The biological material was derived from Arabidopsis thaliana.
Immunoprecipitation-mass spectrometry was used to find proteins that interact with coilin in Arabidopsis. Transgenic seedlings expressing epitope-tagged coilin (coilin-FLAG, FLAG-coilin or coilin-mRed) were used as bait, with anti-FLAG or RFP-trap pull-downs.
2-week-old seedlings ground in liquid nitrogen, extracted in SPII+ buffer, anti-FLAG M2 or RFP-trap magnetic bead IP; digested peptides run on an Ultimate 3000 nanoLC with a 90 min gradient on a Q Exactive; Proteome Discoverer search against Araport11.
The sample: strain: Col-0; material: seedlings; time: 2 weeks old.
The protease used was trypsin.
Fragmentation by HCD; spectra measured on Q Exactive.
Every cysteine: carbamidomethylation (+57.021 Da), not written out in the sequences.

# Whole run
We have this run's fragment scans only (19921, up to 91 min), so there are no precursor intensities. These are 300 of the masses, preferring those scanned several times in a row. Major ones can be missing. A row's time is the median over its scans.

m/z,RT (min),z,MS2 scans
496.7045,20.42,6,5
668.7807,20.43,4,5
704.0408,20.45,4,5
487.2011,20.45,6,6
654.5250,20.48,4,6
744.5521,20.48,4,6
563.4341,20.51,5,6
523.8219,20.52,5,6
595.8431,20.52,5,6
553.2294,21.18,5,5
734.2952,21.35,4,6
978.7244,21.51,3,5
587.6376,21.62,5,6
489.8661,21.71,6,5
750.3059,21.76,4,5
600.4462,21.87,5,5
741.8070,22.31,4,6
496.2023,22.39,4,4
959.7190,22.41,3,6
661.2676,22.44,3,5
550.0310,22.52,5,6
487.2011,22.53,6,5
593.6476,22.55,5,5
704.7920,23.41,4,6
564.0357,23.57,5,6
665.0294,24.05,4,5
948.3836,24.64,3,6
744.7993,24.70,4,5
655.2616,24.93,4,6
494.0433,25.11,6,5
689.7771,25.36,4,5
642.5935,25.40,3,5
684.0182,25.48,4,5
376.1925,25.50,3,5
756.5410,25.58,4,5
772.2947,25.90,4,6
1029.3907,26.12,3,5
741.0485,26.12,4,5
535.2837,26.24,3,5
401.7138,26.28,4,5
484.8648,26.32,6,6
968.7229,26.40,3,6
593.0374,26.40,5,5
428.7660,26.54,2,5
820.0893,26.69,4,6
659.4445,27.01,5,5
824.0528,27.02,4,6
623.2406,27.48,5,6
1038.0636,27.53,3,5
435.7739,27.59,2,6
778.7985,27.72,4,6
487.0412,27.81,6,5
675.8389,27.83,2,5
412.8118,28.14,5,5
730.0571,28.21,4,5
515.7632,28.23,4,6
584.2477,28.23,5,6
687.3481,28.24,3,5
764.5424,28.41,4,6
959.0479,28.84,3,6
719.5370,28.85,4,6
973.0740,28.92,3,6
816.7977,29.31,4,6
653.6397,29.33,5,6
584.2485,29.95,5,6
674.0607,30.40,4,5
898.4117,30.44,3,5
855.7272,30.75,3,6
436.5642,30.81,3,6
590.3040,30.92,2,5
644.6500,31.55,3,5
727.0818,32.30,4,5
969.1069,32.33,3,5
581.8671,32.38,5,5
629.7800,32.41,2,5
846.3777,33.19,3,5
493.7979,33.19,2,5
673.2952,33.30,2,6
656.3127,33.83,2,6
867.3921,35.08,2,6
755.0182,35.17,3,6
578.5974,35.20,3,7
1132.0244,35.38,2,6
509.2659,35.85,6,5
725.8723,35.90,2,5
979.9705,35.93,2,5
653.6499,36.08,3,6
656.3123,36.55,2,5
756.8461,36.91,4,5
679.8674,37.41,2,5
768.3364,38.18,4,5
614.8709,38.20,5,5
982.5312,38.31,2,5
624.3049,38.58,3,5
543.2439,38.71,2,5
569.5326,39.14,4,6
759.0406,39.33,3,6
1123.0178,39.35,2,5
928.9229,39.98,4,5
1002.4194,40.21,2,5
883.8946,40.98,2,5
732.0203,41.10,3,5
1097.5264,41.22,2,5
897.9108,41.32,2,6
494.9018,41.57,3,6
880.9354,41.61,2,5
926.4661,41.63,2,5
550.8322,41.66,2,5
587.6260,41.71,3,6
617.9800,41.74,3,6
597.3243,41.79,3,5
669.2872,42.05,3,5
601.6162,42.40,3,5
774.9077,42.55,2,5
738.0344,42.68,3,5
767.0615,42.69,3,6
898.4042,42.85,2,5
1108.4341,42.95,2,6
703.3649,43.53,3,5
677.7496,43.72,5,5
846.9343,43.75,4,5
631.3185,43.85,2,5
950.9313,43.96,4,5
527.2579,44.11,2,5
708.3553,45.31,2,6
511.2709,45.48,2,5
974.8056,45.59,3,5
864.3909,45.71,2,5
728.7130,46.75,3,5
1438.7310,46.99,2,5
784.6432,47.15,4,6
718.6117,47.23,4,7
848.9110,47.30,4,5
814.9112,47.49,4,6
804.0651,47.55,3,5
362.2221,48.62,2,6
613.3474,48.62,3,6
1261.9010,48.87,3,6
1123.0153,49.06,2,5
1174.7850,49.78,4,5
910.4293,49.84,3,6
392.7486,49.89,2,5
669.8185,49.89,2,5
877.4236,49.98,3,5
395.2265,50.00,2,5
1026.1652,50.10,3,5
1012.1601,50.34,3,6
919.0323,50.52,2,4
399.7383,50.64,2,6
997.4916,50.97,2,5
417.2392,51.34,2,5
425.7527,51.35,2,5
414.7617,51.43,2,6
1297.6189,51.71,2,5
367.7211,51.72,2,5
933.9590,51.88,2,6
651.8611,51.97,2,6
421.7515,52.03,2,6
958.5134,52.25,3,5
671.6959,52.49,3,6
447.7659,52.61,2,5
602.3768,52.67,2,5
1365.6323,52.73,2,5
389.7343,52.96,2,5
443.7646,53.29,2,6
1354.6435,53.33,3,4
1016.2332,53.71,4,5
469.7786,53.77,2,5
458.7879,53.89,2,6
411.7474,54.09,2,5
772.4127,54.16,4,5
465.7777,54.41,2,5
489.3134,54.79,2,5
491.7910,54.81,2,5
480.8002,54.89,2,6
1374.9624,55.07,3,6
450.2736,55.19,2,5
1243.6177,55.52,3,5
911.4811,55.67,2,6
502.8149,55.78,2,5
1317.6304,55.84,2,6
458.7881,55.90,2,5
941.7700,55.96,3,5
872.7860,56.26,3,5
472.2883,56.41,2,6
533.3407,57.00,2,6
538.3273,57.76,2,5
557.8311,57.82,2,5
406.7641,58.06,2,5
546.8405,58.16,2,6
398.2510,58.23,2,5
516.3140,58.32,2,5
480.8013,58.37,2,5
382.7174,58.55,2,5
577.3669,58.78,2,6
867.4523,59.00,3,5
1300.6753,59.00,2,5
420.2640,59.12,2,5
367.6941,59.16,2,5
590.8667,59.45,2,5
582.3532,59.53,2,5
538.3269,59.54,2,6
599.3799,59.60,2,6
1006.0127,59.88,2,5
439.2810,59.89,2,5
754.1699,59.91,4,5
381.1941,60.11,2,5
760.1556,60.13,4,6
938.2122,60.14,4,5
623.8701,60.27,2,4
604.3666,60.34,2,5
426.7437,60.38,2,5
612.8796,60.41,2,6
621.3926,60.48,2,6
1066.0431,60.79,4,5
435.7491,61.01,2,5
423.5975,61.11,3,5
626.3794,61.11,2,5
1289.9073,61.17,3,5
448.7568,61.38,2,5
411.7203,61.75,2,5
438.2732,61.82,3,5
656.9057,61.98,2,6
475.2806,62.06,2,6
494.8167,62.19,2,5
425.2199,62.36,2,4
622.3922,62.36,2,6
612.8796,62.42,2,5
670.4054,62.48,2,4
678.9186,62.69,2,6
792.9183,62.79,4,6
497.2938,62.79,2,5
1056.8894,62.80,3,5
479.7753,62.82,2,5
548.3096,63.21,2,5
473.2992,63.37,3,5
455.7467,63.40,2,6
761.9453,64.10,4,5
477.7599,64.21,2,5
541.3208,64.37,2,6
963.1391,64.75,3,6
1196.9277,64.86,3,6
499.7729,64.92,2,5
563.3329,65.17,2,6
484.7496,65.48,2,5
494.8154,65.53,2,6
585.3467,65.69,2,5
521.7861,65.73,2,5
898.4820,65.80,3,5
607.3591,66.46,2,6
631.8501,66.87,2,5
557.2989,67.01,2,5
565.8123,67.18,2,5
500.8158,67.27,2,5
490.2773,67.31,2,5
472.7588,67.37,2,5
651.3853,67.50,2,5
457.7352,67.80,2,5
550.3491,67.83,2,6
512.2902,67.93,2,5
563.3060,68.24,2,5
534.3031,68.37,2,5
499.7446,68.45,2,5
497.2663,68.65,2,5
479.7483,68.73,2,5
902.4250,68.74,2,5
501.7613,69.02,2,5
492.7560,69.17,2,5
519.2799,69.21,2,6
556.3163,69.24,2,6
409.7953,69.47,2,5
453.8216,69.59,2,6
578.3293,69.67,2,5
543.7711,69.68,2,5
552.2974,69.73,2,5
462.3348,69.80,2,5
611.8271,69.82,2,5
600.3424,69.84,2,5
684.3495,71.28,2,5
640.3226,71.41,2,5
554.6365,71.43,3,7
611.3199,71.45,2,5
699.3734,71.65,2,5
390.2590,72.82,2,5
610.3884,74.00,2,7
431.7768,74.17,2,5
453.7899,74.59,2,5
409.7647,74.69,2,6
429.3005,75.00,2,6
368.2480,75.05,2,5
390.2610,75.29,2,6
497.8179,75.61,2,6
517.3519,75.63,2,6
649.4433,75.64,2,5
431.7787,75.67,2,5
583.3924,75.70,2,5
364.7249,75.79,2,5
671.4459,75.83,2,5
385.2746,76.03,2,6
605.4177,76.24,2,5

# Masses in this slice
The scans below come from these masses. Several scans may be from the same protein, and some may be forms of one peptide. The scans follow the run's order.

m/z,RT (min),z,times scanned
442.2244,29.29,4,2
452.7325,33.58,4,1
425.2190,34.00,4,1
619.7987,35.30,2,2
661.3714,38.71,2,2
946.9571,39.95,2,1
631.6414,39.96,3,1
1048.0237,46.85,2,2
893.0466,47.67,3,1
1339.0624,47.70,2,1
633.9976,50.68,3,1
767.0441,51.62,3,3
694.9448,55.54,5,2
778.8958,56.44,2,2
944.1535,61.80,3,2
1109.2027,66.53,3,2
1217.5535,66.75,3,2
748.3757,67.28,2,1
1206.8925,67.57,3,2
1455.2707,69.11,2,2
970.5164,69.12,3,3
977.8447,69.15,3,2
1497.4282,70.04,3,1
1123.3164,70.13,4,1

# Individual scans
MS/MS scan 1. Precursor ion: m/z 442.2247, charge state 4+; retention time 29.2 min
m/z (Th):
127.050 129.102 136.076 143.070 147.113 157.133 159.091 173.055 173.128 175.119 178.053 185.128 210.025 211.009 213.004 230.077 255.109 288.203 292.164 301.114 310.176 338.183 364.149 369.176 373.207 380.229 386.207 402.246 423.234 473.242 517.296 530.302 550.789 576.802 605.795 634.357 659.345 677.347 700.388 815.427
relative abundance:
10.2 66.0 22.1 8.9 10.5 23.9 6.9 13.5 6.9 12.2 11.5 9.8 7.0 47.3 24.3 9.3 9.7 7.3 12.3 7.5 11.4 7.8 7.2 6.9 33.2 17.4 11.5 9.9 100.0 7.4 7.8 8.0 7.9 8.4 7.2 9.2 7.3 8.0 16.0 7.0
Candidate sequences:
#1 LGDGAAESLHVKDYKY: fairly high, 90%
Source protein: Fructose-bisphosphate aldolase 8, cytosolic (FBA8, Q9LF98)
Identified fragments: Y immonium at 136.076, y2-H2O at 292.164, y2 at 310.176, y3 at 473.242, y9(2+) at 576.802, y6 at 815.427

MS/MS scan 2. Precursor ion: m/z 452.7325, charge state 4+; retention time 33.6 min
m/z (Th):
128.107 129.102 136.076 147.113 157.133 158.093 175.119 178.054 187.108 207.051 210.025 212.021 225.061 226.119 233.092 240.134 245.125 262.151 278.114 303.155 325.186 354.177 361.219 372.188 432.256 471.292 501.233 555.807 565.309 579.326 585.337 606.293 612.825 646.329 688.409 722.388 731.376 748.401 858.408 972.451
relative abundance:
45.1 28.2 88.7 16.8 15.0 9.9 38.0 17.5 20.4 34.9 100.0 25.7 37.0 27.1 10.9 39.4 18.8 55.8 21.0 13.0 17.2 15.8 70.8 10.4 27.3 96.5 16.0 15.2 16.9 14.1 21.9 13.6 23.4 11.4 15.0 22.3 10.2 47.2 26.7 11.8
Candidate sequences:
#1 EKNPDNFRLDFAVSR: high, 99%
Source protein: Ferredoxin--NADP reductase, leaf isozyme 1, chloroplastic (LFNR1, Q9FKW6)
Identified fragments: y1-NH3 at 158.093, y1 at 175.119, b4-H2O(2+) at 226.119, b2-H2O at 240.134, y2-NH3 at 245.125, y2 at 262.151, b3-H2O at 354.177, y3 at 361.219, b3 at 372.188, y4 at 432.256, y9(2+) at 555.807, y5 at 579.326, b10-H2O(2+) at 606.293, y10(2+) at 612.825

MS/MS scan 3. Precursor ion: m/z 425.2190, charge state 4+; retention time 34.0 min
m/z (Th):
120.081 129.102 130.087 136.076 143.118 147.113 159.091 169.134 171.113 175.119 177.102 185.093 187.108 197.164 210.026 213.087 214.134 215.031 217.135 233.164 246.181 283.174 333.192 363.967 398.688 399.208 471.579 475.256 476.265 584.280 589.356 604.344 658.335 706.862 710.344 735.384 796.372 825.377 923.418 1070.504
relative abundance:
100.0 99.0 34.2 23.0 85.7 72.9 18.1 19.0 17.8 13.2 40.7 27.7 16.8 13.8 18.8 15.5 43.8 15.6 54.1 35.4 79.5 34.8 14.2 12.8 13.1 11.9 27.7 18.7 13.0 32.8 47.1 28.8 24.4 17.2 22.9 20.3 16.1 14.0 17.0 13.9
Candidate sequences:
#1 AVDPFSKKDWYDVK: high, 99%
Source protein: Small ribosomal subunit protein eS1z (RPS3AA, Q9CAV0) (or a close relative)
Identified fragments: F immonium at 120.081, y1-H2O at 129.102, y1-NH3 at 130.087, Y immonium at 136.076, a2 at 143.118, y1 at 147.113, W immonium at 159.091, b2 at 171.113, internal-DP-CO at 185.093, internal-DP at 213.087, y2 at 246.181, y11(3+) at 471.579, y10(2+) at 658.335, y11(2+) at 706.862, y5 at 710.344, y6 at 825.377

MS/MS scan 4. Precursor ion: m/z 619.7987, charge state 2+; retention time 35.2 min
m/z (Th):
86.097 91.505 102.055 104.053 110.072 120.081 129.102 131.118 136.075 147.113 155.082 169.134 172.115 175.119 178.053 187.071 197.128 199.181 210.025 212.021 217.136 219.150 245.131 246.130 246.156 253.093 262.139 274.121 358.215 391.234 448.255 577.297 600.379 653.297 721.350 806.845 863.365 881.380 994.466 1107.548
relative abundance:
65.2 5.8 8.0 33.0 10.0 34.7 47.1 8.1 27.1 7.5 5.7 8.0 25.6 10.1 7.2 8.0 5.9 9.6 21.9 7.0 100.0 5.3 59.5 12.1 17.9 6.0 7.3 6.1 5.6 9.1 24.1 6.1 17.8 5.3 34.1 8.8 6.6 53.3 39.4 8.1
Candidate sequences:
#1 MLICGSEGPFK: high, 99%
Source protein: Probable elongation factor 1-gamma 2 (At1g57720, Q9FVT2) (or a close relative)
Identified fragments: L/I immonium at 86.097, E immonium at 102.055, M immonium at 104.053, F immonium at 120.081, y1-H2O at 129.102, y1 at 147.113, internal-GP at 155.082, internal-EG at 187.071, a2 at 217.136, b2 at 245.131, internal-IC at 274.121, b3 at 358.215, y3 at 391.234, y4 at 448.255, y5 at 577.297, y7 at 721.350, y8-H2O at 863.365, y8 at 881.380, y9 at 994.466, y10 at 1107.548

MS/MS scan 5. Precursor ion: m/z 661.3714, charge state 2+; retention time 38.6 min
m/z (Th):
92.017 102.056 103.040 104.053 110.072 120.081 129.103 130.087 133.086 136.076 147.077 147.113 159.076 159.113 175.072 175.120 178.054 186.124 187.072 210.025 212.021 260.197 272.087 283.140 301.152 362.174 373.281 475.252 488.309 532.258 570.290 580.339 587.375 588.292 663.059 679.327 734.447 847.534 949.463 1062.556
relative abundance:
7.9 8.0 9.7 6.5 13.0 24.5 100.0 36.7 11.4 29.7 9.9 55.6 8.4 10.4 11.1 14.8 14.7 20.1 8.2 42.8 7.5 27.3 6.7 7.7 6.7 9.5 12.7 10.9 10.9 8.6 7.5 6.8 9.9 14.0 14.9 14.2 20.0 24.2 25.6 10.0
Candidate sequences:
#1 SSDGKLFVDILK: high, 99%
Source protein: Fructose-bisphosphate aldolase 8, cytosolic (FBA8, Q9LF98)
Identified fragments: F immonium at 120.081, y1-H2O at 129.103, y1-NH3 at 130.087, a2 at 147.077, y1 at 147.113, b2 at 175.072, internal-GK at 186.124, y2 at 260.197, b3-H2O at 272.087, internal-DGK at 301.152, internal-FVD at 362.174, y3 at 373.281, internal-LFVD at 475.252, y4 at 488.309, b6-H2O at 570.290, y5 at 587.375, y6 at 734.447, y7 at 847.534, b9 at 949.463, b10 at 1062.556

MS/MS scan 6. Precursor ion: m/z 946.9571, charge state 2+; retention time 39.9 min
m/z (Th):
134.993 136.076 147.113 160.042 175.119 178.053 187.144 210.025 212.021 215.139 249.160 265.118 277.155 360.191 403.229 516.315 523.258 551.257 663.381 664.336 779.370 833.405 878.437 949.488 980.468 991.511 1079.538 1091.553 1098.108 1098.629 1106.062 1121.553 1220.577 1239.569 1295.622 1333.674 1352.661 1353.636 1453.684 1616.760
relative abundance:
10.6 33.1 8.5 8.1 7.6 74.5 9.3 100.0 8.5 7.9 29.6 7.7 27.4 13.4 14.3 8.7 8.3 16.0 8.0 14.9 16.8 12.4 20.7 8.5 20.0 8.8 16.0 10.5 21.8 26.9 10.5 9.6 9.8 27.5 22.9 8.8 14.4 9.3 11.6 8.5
Candidate sequences:
#1 YLYTLCVFDQEKADK: high, 99%
Source protein: Large ribosomal subunit protein eL38z/eL38y (RPL38A, O22860)
Identified fragments: Y immonium at 136.076, y1 at 147.113, a2 at 249.160, b2 at 277.155, b4-H2O at 523.258, y7 at 833.405, y8 at 980.468, y9 at 1079.538, y10 at 1239.569, y11 at 1352.661, y13 at 1616.760

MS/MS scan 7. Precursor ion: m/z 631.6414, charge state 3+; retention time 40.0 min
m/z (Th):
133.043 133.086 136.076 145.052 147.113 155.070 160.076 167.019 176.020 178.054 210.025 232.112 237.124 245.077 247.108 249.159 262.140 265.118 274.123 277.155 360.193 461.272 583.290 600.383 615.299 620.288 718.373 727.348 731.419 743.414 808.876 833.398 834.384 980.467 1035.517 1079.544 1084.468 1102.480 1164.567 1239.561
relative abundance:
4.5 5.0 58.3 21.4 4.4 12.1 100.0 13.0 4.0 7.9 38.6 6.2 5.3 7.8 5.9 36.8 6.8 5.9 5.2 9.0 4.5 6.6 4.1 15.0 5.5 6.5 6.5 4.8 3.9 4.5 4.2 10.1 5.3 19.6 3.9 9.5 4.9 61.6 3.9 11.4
The same neutral mass as scan 6, at another charge and at about the same time. The peaks in common include scan 6's b2, y1, y7, y8, y9 and y10.
Candidate sequences:
#1 YLYTLCVFDQEKADK: high, 99%
Source protein: Large ribosomal subunit protein eL38z/eL38y (RPL38A, O22860)
Identified fragments: C(cam) immonium at 133.043, Y immonium at 136.076, y1 at 147.113, a2 at 249.159, y2 at 262.140, b2 at 277.155, y4 at 461.272, y10(2+) at 620.288, y6 at 718.373, y12(2+) at 727.348, y13(2+) at 808.876, y7 at 833.398, y8 at 980.467, y9 at 1079.544, y10 at 1239.561

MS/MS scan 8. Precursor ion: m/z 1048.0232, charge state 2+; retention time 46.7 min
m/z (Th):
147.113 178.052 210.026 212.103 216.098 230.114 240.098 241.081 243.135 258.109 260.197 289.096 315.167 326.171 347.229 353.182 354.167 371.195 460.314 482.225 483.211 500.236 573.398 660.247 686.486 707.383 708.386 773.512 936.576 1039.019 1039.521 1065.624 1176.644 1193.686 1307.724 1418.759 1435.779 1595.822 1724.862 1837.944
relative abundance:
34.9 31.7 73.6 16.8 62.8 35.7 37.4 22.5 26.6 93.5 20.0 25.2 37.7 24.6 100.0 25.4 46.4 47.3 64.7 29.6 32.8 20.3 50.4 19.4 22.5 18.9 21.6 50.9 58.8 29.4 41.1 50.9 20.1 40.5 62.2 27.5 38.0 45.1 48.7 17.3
Candidate sequences:
#1 QEIECQNQEYSLLLSIK: high, 99%
Source protein: Keratin, type I cytoskeletal 9 (KRT9, P35527, Homo sapiens) (or a close relative), a common contaminant
Identified fragments: y1 at 147.113, a2 at 230.114, b2-H2O at 240.098, b2-NH3 at 241.081, internal-EI at 243.135, b2 at 258.109, y2 at 260.197, internal-CQ at 289.096, y3 at 347.229, b3-H2O at 353.182, b3-NH3 at 354.167, b3 at 371.195, y4 at 460.314, b4-H2O at 482.225, b4-NH3 at 483.211, b4 at 500.236, y5 at 573.398, y6 at 686.486, y7 at 773.512, y8 at 936.576, precursor-H2O(2+) at 1039.019, precursor-NH3(2+) at 1039.521, y9 at 1065.624, y10-NH3 at 1176.644, y10 at 1193.686, y11 at 1307.724, y12-NH3 at 1418.759, y12 at 1435.779, y13 at 1595.822, y14 at 1724.862, y15 at 1837.944

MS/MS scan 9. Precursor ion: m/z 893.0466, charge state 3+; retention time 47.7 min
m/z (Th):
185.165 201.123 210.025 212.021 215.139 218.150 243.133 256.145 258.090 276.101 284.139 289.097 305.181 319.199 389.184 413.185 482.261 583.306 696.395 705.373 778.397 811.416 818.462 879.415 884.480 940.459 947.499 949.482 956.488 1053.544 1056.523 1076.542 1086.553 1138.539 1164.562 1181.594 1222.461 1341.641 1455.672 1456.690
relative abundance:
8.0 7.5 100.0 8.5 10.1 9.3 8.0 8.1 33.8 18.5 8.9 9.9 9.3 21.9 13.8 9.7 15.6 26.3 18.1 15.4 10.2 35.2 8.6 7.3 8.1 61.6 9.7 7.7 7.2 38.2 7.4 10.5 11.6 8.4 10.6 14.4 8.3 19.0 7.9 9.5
Candidate sequences:
#1 GSMIECEDNWNCQLEDITYTAK: high, 99%
Source protein: Small nuclear ribonucleoprotein SmD3b (SMD3B, Q9LM92)
Identified fragments: y2-NH3 at 201.123, internal-IT at 215.139, y2 at 218.150, internal-IE at 243.133, b3-H2O at 258.090, b3 at 276.101, internal-CQ at 289.097, y3 at 319.199, b4 at 389.184, y4 at 482.261, y5 at 583.306, y6 at 696.395, y7 at 811.416, y8 at 940.459, y9 at 1053.544, y10-NH3 at 1164.562, y10 at 1181.594, b10 at 1222.461, y11 at 1341.641, y12 at 1455.672

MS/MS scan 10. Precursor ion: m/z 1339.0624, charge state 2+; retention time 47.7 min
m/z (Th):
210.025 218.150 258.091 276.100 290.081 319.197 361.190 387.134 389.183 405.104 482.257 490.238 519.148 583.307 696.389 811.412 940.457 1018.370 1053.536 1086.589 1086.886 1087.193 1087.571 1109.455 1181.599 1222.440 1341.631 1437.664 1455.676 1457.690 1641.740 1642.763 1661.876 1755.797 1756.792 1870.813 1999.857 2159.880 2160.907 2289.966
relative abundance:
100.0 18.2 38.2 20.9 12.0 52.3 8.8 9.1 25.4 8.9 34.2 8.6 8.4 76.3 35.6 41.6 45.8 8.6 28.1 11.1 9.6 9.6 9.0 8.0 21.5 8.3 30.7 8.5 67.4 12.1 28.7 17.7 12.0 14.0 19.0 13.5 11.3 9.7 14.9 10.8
Same neutral mass as scan 9, at another charge and at about the same time. Shared peaks include that scan's y5, y6, y7, y8, y9, y10, y11 and y12.
Candidate sequences:
#1 GSMIECEDNWNCQLEDITYTAK: high, 99%
Source protein: Small nuclear ribonucleoprotein SmD3b (SMD3B, Q9LM92)
Identified fragments: y2 at 218.150, b3-H2O at 258.091, b3 at 276.100, internal-EC at 290.081, y3 at 319.197, a4 at 361.190, b4 at 389.183, internal-CED at 405.104, y4 at 482.257, internal-CEDN at 519.148, y5 at 583.307, y6 at 696.389, y7 at 811.412, y8 at 940.457, b9-H2O at 1018.370, y9 at 1053.536, y10 at 1181.599, b10 at 1222.440, y11 at 1341.631, y12-H2O at 1437.664, y12 at 1455.676, y13 at 1641.740, y14 at 1755.797, y14 iso1 at 1756.792, y15 at 1870.813, y16 at 1999.857, y17 at 2159.880

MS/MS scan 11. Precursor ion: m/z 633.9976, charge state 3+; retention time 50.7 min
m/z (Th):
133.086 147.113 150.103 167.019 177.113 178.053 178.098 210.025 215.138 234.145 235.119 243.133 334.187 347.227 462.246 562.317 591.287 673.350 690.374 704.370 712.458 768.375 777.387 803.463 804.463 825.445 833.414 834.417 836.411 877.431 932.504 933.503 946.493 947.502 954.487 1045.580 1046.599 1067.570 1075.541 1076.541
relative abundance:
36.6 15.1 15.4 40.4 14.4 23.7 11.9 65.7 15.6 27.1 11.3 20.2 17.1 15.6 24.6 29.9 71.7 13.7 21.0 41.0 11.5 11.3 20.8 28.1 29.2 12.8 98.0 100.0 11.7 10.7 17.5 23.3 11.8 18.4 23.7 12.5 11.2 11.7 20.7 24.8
Candidate sequences: no confident match

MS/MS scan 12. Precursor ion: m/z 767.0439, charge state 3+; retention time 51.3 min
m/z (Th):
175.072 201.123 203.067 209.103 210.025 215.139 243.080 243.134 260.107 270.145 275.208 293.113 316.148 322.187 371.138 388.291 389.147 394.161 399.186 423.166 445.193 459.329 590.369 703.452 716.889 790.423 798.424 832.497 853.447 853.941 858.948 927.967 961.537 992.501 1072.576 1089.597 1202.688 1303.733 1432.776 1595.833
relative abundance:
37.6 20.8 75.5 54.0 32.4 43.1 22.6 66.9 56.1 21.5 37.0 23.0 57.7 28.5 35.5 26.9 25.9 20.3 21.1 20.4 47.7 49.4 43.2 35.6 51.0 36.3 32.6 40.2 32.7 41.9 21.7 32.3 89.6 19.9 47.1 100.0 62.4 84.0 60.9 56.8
Candidate sequences:
#1 SDLEMQYETLQEELMALKK: high, 99%
Source protein: Keratin, type I cytoskeletal 9 (KRT9, P35527, Homo sapiens) (or a close relative), a common contaminant
Identified fragments: a2 at 175.072, b2 at 203.067, internal-TL at 215.139, internal-LE at 243.134, internal-MQ at 260.107, y2 at 275.208, internal-YE at 293.113, b3 at 316.148, internal-EMQ-H2O at 371.138, y3 at 388.291, internal-EMQ at 389.147, internal-YET at 394.161, internal-MQY at 423.166, b4 at 445.193, y4 at 459.329, y5 at 590.369, y6 at 703.452, y12(2+) at 716.889, y13(2+) at 798.424, y7 at 832.497, y14-H2O(2+) at 853.447, y14-NH3(2+) at 853.941, y15(2+) at 927.967, y8 at 961.537, y16(2+) at 992.501, y9-NH3 at 1072.576, y9 at 1089.597, y10 at 1202.688, y11 at 1303.733, y12 at 1432.776, y13 at 1595.833

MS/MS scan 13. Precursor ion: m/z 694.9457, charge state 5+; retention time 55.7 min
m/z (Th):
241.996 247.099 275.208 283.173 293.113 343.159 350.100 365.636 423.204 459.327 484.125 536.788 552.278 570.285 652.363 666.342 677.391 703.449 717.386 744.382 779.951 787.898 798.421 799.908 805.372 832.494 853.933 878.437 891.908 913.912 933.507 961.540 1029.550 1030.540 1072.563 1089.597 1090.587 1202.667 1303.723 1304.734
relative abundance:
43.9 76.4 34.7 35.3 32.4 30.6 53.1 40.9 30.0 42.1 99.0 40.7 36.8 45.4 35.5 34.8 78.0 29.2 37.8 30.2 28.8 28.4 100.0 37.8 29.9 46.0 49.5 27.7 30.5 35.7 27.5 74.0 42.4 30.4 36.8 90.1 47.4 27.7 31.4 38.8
Compared with scan 12, this peptide measures about 1171.58 Da heavier. The peaks in common include scan 12's y4, y6, y7, y8, y9, y10, y11 and y13(2+).
Candidate sequences:
#1 QVLDNLTMEKSDLEMQYETLQEELMALKK: fairly high, 90%
Source protein: Keratin, type I cytoskeletal 9 (KRT9, P35527, Homo sapiens) (or a close relative), a common contaminant
Identified fragments: y2 at 275.208, internal-YE at 293.113, internal-LDN at 343.159, y4 at 459.327, y9-NH3(2+) at 536.788, b5-H2O at 552.278, b5 at 570.285, y11(2+) at 652.363, b6-NH3 at 666.342, y6 at 703.449, b13(2+) at 744.382, y13(2+) at 798.421, y7 at 832.494, y14-NH3(2+) at 853.933, y8 at 961.540, y9-NH3 at 1072.563, y9 at 1089.597, y10 at 1202.667, y11 at 1303.723, y11 iso1 at 1304.734

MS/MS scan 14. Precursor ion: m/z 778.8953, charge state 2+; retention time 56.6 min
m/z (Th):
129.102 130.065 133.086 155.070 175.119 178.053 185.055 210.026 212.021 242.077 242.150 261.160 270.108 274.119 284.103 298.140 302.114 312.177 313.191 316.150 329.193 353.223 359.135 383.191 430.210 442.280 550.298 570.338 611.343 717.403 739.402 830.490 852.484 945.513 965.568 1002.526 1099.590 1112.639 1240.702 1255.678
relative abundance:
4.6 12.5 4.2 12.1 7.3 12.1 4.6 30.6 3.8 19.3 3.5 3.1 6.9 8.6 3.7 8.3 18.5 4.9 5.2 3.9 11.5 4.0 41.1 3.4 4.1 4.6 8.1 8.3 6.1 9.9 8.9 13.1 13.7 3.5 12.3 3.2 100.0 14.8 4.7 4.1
Candidate sequences:
#1 DWGVPGDLFGALPGR: high, 99%
Source protein: Peroxiredoxin Q, chloroplastic (PRXQ, Q9LU86)
Identified fragments: y1 at 175.119, internal-GAL at 242.150, internal-LF at 261.160, internal-PGD at 270.108, a2 at 274.119, b2-H2O at 284.103, b2 at 302.114, y3 at 329.193, b3 at 359.135, internal-PGDL at 383.191, y4 at 442.280, y11(2+) at 550.298, y6 at 570.338, y7 at 717.403, y8 at 830.490, y9 at 945.513, y11 at 1099.590, y13 at 1255.678
Probably co-isolated: DSLQFLIQWLHR/2 at m/z 778.43, with y2 at 312.177, b3 at 316.150, y4 at 611.343, y5 at 739.402, y6 at 852.484, y7 at 965.568, y8 at 1112.639, y9 at 1240.702

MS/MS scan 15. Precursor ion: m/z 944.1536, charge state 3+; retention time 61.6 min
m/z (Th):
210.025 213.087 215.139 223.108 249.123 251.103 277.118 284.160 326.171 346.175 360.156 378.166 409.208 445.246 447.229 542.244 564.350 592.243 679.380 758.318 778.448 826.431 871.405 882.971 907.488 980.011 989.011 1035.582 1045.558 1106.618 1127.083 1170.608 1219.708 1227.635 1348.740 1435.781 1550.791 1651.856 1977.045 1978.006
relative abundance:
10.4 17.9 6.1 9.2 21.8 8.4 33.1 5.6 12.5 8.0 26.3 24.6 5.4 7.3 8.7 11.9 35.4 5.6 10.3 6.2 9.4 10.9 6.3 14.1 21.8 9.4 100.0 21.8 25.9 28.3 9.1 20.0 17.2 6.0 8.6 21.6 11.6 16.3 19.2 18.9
Candidate sequences:
#1 FETLSYLPDLTDSELAKEVDYLIR: high, 99%
Source protein: Ribulose bisphosphate carboxylase small subunit 1A, chloroplastic (RBCS-1A, P10795)
Identified fragments: internal-PD at 213.087, internal-TL at 215.139, internal-SY-CO at 223.108, a2 at 249.123, internal-SY at 251.103, b2 at 277.118, internal-LPD at 326.171, b3-H2O at 360.156, b3 at 378.166, y7-H2O(2+) at 445.246, internal-PDLTD at 542.244, y4 at 564.350, y5 at 679.380, y6 at 778.448, y14(2+) at 826.431, y15(2+) at 882.971, y7 at 907.488, y17-H2O(2+) at 980.011, y17(2+) at 989.011, y8 at 1035.582, y18(2+) at 1045.558, y9 at 1106.618, y19(2+) at 1127.083, y20(2+) at 1170.608, y10 at 1219.708, y11 at 1348.740, y12 at 1435.781, y13 at 1550.791, y14 at 1651.856

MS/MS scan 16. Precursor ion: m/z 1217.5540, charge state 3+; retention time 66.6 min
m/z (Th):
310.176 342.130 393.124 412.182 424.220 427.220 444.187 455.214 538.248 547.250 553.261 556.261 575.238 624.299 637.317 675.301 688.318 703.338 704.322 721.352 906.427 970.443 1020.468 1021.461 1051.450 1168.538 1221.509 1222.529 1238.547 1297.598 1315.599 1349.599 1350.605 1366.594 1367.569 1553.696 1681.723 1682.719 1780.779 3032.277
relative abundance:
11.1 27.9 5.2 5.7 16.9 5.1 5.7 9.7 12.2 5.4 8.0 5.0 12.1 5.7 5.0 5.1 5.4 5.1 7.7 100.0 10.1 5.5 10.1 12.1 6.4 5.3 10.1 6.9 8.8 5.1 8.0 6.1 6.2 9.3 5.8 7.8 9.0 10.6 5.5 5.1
Candidate sequences:
#1 VSLTCMITDFFPEDITVEWQW(+31.99)NGQPAENYK: low, 40%
#2 another sequence or form: low, 60%
Identified fragments: y2 at 310.176, internal-PED at 342.130, internal-TCM at 393.124, internal-PAEN at 412.182, y3 at 424.220, internal-EWQ at 444.187, internal-PEDI at 455.214, y4 at 553.261, internal-PEDIT at 556.261, y5 at 624.299, y11-NH3(2+) at 675.301, y6-H2O at 703.338, y6-NH3 at 704.322, y6 at 721.352, b8 at 906.427, y9 at 1020.468, b9 at 1021.461, b10 at 1168.538, y10-NH3 at 1221.509, y10 at 1238.547, b11-H2O at 1297.598, b11 at 1315.599, y11-NH3 at 1349.599, y11-NH3 iso1 at 1350.605, y11 at 1366.594, y13 at 1681.723, y13 iso1 at 1682.719, y14 at 1780.779

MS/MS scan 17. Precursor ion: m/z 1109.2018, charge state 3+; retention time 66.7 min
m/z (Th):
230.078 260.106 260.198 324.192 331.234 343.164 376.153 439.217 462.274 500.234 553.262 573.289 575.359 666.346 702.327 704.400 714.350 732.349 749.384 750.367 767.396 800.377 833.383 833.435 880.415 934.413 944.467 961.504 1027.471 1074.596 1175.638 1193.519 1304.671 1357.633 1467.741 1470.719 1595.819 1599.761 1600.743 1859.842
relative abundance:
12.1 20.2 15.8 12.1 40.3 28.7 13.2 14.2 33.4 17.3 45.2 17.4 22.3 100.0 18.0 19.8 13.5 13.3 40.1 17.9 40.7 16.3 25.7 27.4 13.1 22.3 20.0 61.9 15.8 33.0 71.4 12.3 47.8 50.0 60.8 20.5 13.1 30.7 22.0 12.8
Candidate sequences:
#1 (-17.03)-QVLDNLTMEKSDLEMQYETLQEELMALK: high, 99%
Source protein: Keratin, type I cytoskeletal 9 (KRT9, P35527, Homo sapiens) (or a close relative), a common contaminant
Identified fragments: internal-DN at 230.078, internal-MQ at 260.106, y2 at 260.198, b3 at 324.192, y3 at 331.234, internal-LDN at 343.164, b4 at 439.217, y4 at 462.274, internal-LQEE at 500.234, b5 at 553.262, y5 at 575.359, b6 at 666.346, y6 at 704.400, b7-H2O at 749.384, b7-NH3 at 750.367, b7 at 767.396, b14(2+) at 800.377, y7 at 833.435, b8-H2O at 880.415, y8-NH3 at 944.467, y8 at 961.504, b9 at 1027.471, y9 at 1074.596, y10 at 1175.638, y11 at 1304.671, b12 at 1357.633, y12 at 1467.741, b13 at 1470.719, y13 at 1595.819, b14 at 1599.761

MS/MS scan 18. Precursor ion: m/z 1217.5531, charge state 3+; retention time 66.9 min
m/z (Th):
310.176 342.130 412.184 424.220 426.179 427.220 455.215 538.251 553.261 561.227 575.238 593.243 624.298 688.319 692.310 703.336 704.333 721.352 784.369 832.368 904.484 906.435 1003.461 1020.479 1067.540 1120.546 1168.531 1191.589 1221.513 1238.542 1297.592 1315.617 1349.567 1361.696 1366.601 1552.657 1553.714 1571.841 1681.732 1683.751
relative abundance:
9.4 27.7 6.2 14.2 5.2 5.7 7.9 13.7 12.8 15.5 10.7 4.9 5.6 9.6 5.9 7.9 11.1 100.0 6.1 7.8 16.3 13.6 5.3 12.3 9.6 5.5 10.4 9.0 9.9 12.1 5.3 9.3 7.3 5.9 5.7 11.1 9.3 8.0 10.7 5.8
Candidate sequences:
#1 VSLTCMITDFFPEDITVEWQW(+31.99)NGQPAENYK: low, 40%
#2 another sequence or form: low, 60%
Identified fragments: y2 at 310.176, internal-PED at 342.130, internal-PAEN at 412.184, y3 at 424.220, internal-PEDI at 455.215, y4 at 553.261, y5 at 624.298, b6 at 692.310, y6-H2O at 703.336, y6-NH3 at 704.333, y6 at 721.352, b8 at 906.435, b9-H2O at 1003.461, y9 at 1020.479, b10 at 1168.531, y10-NH3 at 1221.513, y10 at 1238.542, b11-H2O at 1297.592, b11 at 1315.617, y11-NH3 at 1349.567, y11 at 1366.601, y13 at 1681.732

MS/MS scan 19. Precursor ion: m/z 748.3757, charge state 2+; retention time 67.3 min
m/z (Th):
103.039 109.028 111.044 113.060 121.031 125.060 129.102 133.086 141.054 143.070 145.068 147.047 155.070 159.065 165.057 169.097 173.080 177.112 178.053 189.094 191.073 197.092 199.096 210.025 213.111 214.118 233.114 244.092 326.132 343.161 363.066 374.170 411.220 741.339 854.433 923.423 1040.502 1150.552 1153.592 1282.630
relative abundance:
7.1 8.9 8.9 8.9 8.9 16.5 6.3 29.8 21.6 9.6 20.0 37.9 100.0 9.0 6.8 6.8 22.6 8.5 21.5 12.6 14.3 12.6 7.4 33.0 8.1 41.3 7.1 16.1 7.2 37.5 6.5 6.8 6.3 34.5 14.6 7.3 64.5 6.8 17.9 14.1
Candidate sequences:
#1 VNEIWLPFELDV with a sodium ion in place of a proton (+21.982 Da) (unlocalised): fairly high, 90%
Source protein: hypothetical protein (AXX17_At1g17890, A0A178W6J0)
Identified fragments: b2-NH3 at 197.092, b2 at 214.118, y2 at 233.114, b3-NH3 at 326.132, b3 at 343.161, y6 at 741.339, y7 at 854.433, y8 at 1040.502, b9 at 1150.552, y9 at 1153.592, y10 at 1282.630

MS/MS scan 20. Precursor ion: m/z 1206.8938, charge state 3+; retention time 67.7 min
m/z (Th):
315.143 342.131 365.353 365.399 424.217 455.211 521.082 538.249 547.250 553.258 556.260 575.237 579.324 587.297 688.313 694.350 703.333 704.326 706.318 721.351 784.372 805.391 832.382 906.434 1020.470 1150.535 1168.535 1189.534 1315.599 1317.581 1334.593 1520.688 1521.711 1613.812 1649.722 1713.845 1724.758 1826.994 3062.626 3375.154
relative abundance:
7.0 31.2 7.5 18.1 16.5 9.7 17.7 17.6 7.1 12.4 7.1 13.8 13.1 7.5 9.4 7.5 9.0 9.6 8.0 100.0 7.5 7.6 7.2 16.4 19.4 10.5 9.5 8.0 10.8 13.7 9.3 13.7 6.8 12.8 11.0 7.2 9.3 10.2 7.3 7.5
Candidate sequences:
#1 VSLTCMITDFFPEDITVEWQWNGQPAENYK: fairly high, 90%
Identified fragments: internal-WQ at 315.143, internal-PED at 342.131, y3 at 424.217, internal-PEDI at 455.211, y4 at 553.258, internal-PEDIT at 556.260, y6-H2O at 703.333, y6-NH3 at 704.326, y6 at 721.351, b7 at 805.391, y7-NH3 at 832.382, b8 at 906.434, y9 at 1020.470, b10-H2O at 1150.535, b10 at 1168.535, y10-NH3 at 1189.534, b11 at 1315.599, y11-NH3 at 1317.581, y11 at 1334.593, y12 at 1520.688, y13 at 1649.722

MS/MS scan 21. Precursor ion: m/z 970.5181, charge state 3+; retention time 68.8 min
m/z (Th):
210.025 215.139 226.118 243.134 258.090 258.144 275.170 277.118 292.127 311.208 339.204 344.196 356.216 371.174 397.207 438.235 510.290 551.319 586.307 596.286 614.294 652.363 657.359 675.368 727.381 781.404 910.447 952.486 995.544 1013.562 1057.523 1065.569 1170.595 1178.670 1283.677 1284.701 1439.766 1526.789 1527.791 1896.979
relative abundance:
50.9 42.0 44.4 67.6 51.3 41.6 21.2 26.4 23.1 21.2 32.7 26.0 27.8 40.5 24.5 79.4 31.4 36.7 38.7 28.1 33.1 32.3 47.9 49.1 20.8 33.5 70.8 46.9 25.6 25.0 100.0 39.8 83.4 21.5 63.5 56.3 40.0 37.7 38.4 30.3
Candidate sequences:
#1 ELLFTAPGALPCLSGVILFEETLYQK: high, 99%
Source protein: Fructose-bisphosphate aldolase 8, cytosolic (FBA8, Q9LF98)
Identified fragments: a2 at 215.139, internal-APG at 226.118, b2 at 243.134, internal-PC at 258.090, y2-NH3 at 258.144, y2 at 275.170, internal-FE at 277.118, internal-YQ at 292.127, internal-PGAL at 339.204, b3 at 356.216, internal-LPC at 371.174, y3 at 438.235, y4 at 551.319, internal-PGALPC at 596.286, internal-PCLSGV at 614.294, y5 at 652.363, b6-H2O at 657.359, b6 at 675.368, y6 at 781.404, y7 at 910.447, b10-H2O at 995.544, b10 at 1013.562, y8 at 1057.523, y9 at 1170.595, y10 at 1283.677, y12 at 1439.766, y13 at 1526.789, b15 at 1527.791, y16 at 1896.979

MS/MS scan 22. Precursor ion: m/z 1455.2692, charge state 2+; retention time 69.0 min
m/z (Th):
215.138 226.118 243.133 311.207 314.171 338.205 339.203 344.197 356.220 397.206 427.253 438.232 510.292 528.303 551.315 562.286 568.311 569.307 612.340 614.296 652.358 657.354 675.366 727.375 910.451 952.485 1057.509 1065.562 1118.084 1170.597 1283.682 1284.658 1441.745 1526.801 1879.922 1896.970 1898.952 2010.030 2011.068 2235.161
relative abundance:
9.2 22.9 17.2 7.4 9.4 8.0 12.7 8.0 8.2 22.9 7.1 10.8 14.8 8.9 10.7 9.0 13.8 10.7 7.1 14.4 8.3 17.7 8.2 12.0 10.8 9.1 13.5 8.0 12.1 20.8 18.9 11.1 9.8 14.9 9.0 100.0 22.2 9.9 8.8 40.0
Same neutral mass as scan 21, in a different charge state and at about the same time. Shared peaks include that scan's y4, y5, y7, y8, y9, y10, y13 and y16.
Candidate sequences:
#1 ELLFTAPGALPCLSGVILFEETLYQK: high, 99%
Source protein: Fructose-bisphosphate aldolase 8, cytosolic (FBA8, Q9LF98)
Identified fragments: a2 at 215.138, internal-APG at 226.118, b2 at 243.133, b3-H2O at 338.205, internal-PGAL at 339.203, b3 at 356.220, y3 at 438.232, y4 at 551.315, internal-PCLSGV at 614.296, y5 at 652.358, b6-H2O at 657.354, b6 at 675.366, y7 at 910.451, y8 at 1057.509, y20(2+) at 1118.084, y9 at 1170.597, y10 at 1283.682, y13 at 1526.801, y16-NH3 at 1879.922, y16 at 1896.970, y17 at 2010.030, y20 at 2235.161

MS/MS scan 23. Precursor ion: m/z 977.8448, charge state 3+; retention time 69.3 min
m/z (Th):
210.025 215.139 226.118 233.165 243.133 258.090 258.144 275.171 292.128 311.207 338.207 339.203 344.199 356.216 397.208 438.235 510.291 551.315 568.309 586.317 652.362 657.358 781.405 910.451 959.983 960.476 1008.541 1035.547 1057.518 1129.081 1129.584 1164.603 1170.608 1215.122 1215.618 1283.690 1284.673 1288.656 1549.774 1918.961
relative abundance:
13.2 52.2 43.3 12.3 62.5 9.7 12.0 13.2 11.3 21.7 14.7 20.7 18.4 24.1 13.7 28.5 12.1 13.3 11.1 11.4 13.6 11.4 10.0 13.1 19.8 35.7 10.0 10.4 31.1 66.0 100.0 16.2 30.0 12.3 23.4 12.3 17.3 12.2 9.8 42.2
Candidate sequences: no confident match

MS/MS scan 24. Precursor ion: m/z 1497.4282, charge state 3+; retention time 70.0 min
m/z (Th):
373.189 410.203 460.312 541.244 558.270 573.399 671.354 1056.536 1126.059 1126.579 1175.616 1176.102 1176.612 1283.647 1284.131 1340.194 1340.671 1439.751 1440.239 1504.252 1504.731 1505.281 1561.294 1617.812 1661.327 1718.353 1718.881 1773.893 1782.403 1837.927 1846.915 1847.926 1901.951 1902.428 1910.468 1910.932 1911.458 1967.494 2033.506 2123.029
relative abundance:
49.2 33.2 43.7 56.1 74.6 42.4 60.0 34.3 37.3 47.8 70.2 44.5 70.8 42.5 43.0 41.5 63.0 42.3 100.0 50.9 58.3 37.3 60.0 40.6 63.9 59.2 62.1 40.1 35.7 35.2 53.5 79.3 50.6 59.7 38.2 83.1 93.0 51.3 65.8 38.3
Against scan 8, this peptide measures about 2395.23 Da heavier. Shared peaks include that scan's y4, y5 and y15.
Candidate sequences:
#1 GQLQMIQEQISNLEAQITDVRQEIECQNQEYSLLLSIK: fairly high, 90%
Source protein: Keratin, type I cytoskeletal 9 (KRT9, P35527, Homo sapiens) (or a close relative), a common contaminant
Identified fragments: internal-LQM at 373.189, b4-NH3 at 410.203, y4 at 460.312, b5-NH3 at 541.244, b5 at 558.270, y5 at 573.399, b6 at 671.354, y18(2+) at 1126.059, y19(2+) at 1175.616, y21(2+) at 1283.647, y22(2+) at 1340.194, y24(2+) at 1439.751, y25(2+) at 1504.252, y27(2+) at 1617.812, y28(2+) at 1661.327, y15 at 1837.927, y32-NH3(2+) at 1901.951, y32(2+) at 1910.468, b19-H2O at 2123.029

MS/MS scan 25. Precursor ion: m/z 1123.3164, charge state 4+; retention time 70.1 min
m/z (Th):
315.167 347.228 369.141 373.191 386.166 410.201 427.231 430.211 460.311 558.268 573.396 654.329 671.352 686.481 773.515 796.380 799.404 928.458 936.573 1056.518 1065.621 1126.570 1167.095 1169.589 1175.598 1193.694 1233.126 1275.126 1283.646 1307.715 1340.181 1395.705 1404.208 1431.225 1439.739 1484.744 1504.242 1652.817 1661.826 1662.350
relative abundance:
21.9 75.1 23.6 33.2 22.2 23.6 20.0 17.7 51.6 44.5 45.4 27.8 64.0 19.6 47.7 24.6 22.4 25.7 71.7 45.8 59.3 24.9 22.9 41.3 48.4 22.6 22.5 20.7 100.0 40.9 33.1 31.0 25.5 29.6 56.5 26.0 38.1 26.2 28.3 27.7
Same neutral mass as scan 24, at another charge and at about the same time. Recurring here: scan 24's b6, y4, y5, y19(2+), y21(2+), y22(2+), y24(2+) and y25(2+).
Candidate sequences:
#1 GQLQMIQEQISNLEAQITDVRQEIECQNQEYSLLLSIK: high, 99%
Source protein: Keratin, type I cytoskeletal 9 (KRT9, P35527, Homo sapiens) (or a close relative), a common contaminant
Identified fragments: internal-ISN at 315.167, y3 at 347.228, internal-LQM at 373.191, internal-QEQ at 386.166, b4-NH3 at 410.201, b4 at 427.231, y4 at 460.311, b5 at 558.268, y5 at 573.396, b6-NH3 at 654.329, b6 at 671.352, y6 at 686.481, y7 at 773.515, b7 at 799.404, b8 at 928.458, y8 at 936.573, b9 at 1056.518, y9 at 1065.621, y19-NH3(2+) at 1167.095, b10 at 1169.589, y19(2+) at 1175.598, y10 at 1193.694, y20(2+) at 1233.126, y21-NH3(2+) at 1275.126, y21(2+) at 1283.646, y11 at 1307.715, y22(2+) at 1340.181, y23-NH3(2+) at 1395.705, y23(2+) at 1404.208, y24-NH3(2+) at 1431.225, y24(2+) at 1439.739, y25(2+) at 1504.242, y28-NH3(2+) at 1652.817

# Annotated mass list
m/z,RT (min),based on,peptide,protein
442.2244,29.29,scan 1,LGDGAAESLHVKDYKY,FBA8
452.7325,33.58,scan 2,EKNPDNFRLDFAVSR,LFNR1
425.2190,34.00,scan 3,AVDPFSKKDWYDVK,RPS3AA (or a close relative)
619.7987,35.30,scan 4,MLICGSEGPFK,At1g57720 (or a close relative)
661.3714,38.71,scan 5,SSDGKLFVDILK,FBA8
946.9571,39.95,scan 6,YLYTLCVFDQEKADK,RPL38A
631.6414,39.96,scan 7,YLYTLCVFDQEKADK,RPL38A
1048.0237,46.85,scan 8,QEIECQNQEYSLLLSIK,"KRT9 of Homo sapiens (or a close relative), a contaminant"
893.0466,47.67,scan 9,GSMIECEDNWNCQLEDITYTAK,SMD3B
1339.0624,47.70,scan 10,GSMIECEDNWNCQLEDITYTAK,SMD3B
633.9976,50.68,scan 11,not assigned,-
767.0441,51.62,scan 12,SDLEMQYETLQEELMALKK,"KRT9 of Homo sapiens (or a close relative), a contaminant"
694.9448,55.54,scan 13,QVLDNLTMEKSDLEMQYETLQEELMALKK,"KRT9 of Homo sapiens (or a close relative), a contaminant"
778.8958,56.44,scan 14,DWGVPGDLFGALPGR,PRXQ
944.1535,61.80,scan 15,FETLSYLPDLTDSELAKEVDYLIR,RBCS-1A
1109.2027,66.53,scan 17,(-17.03)-QVLDNLTMEKSDLEMQYETLQEELMALK,"KRT9 of Homo sapiens (or a close relative), a contaminant"
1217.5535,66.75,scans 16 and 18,VSLTCMITDFFPEDITVEWQW(+31.99)NGQPAENYK (only a guess),-
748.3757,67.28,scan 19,VNEIWLPFELDV + a sodium ion in place of a proton (+21.982 Da) (site open),hypothetical protein (A0A178W6J0)
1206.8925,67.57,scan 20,VSLTCMITDFFPEDITVEWQWNGQPAENYK,-
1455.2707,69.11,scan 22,ELLFTAPGALPCLSGVILFEETLYQK,FBA8
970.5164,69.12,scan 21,ELLFTAPGALPCLSGVILFEETLYQK,FBA8
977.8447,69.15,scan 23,not assigned,-
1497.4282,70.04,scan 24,GQLQMIQEQISNLEAQITDVRQEIECQNQEYSLLLSIK,"KRT9 of Homo sapiens (or a close relative), a contaminant"
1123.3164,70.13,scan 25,GQLQMIQEQISNLEAQITDVRQEIECQNQEYSLLLSIK,"KRT9 of Homo sapiens (or a close relative), a contaminant"

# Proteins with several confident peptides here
- Scans 1, 5, 21 and 22: 3 peptides of Fructose-bisphosphate aldolase 8, cytosolic (FBA8, Q9LF98). These scans cover residues 57-94 and 343-358 of its 358 residues.
- Scans 8, 12, 13, 17, 24 and 25: 5 peptides of Keratin, type I cytoskeletal 9 (KRT9, P35527, Homo sapiens), a common contaminant. These scans cover residues 262-290 and 407-444 of its 623 residues.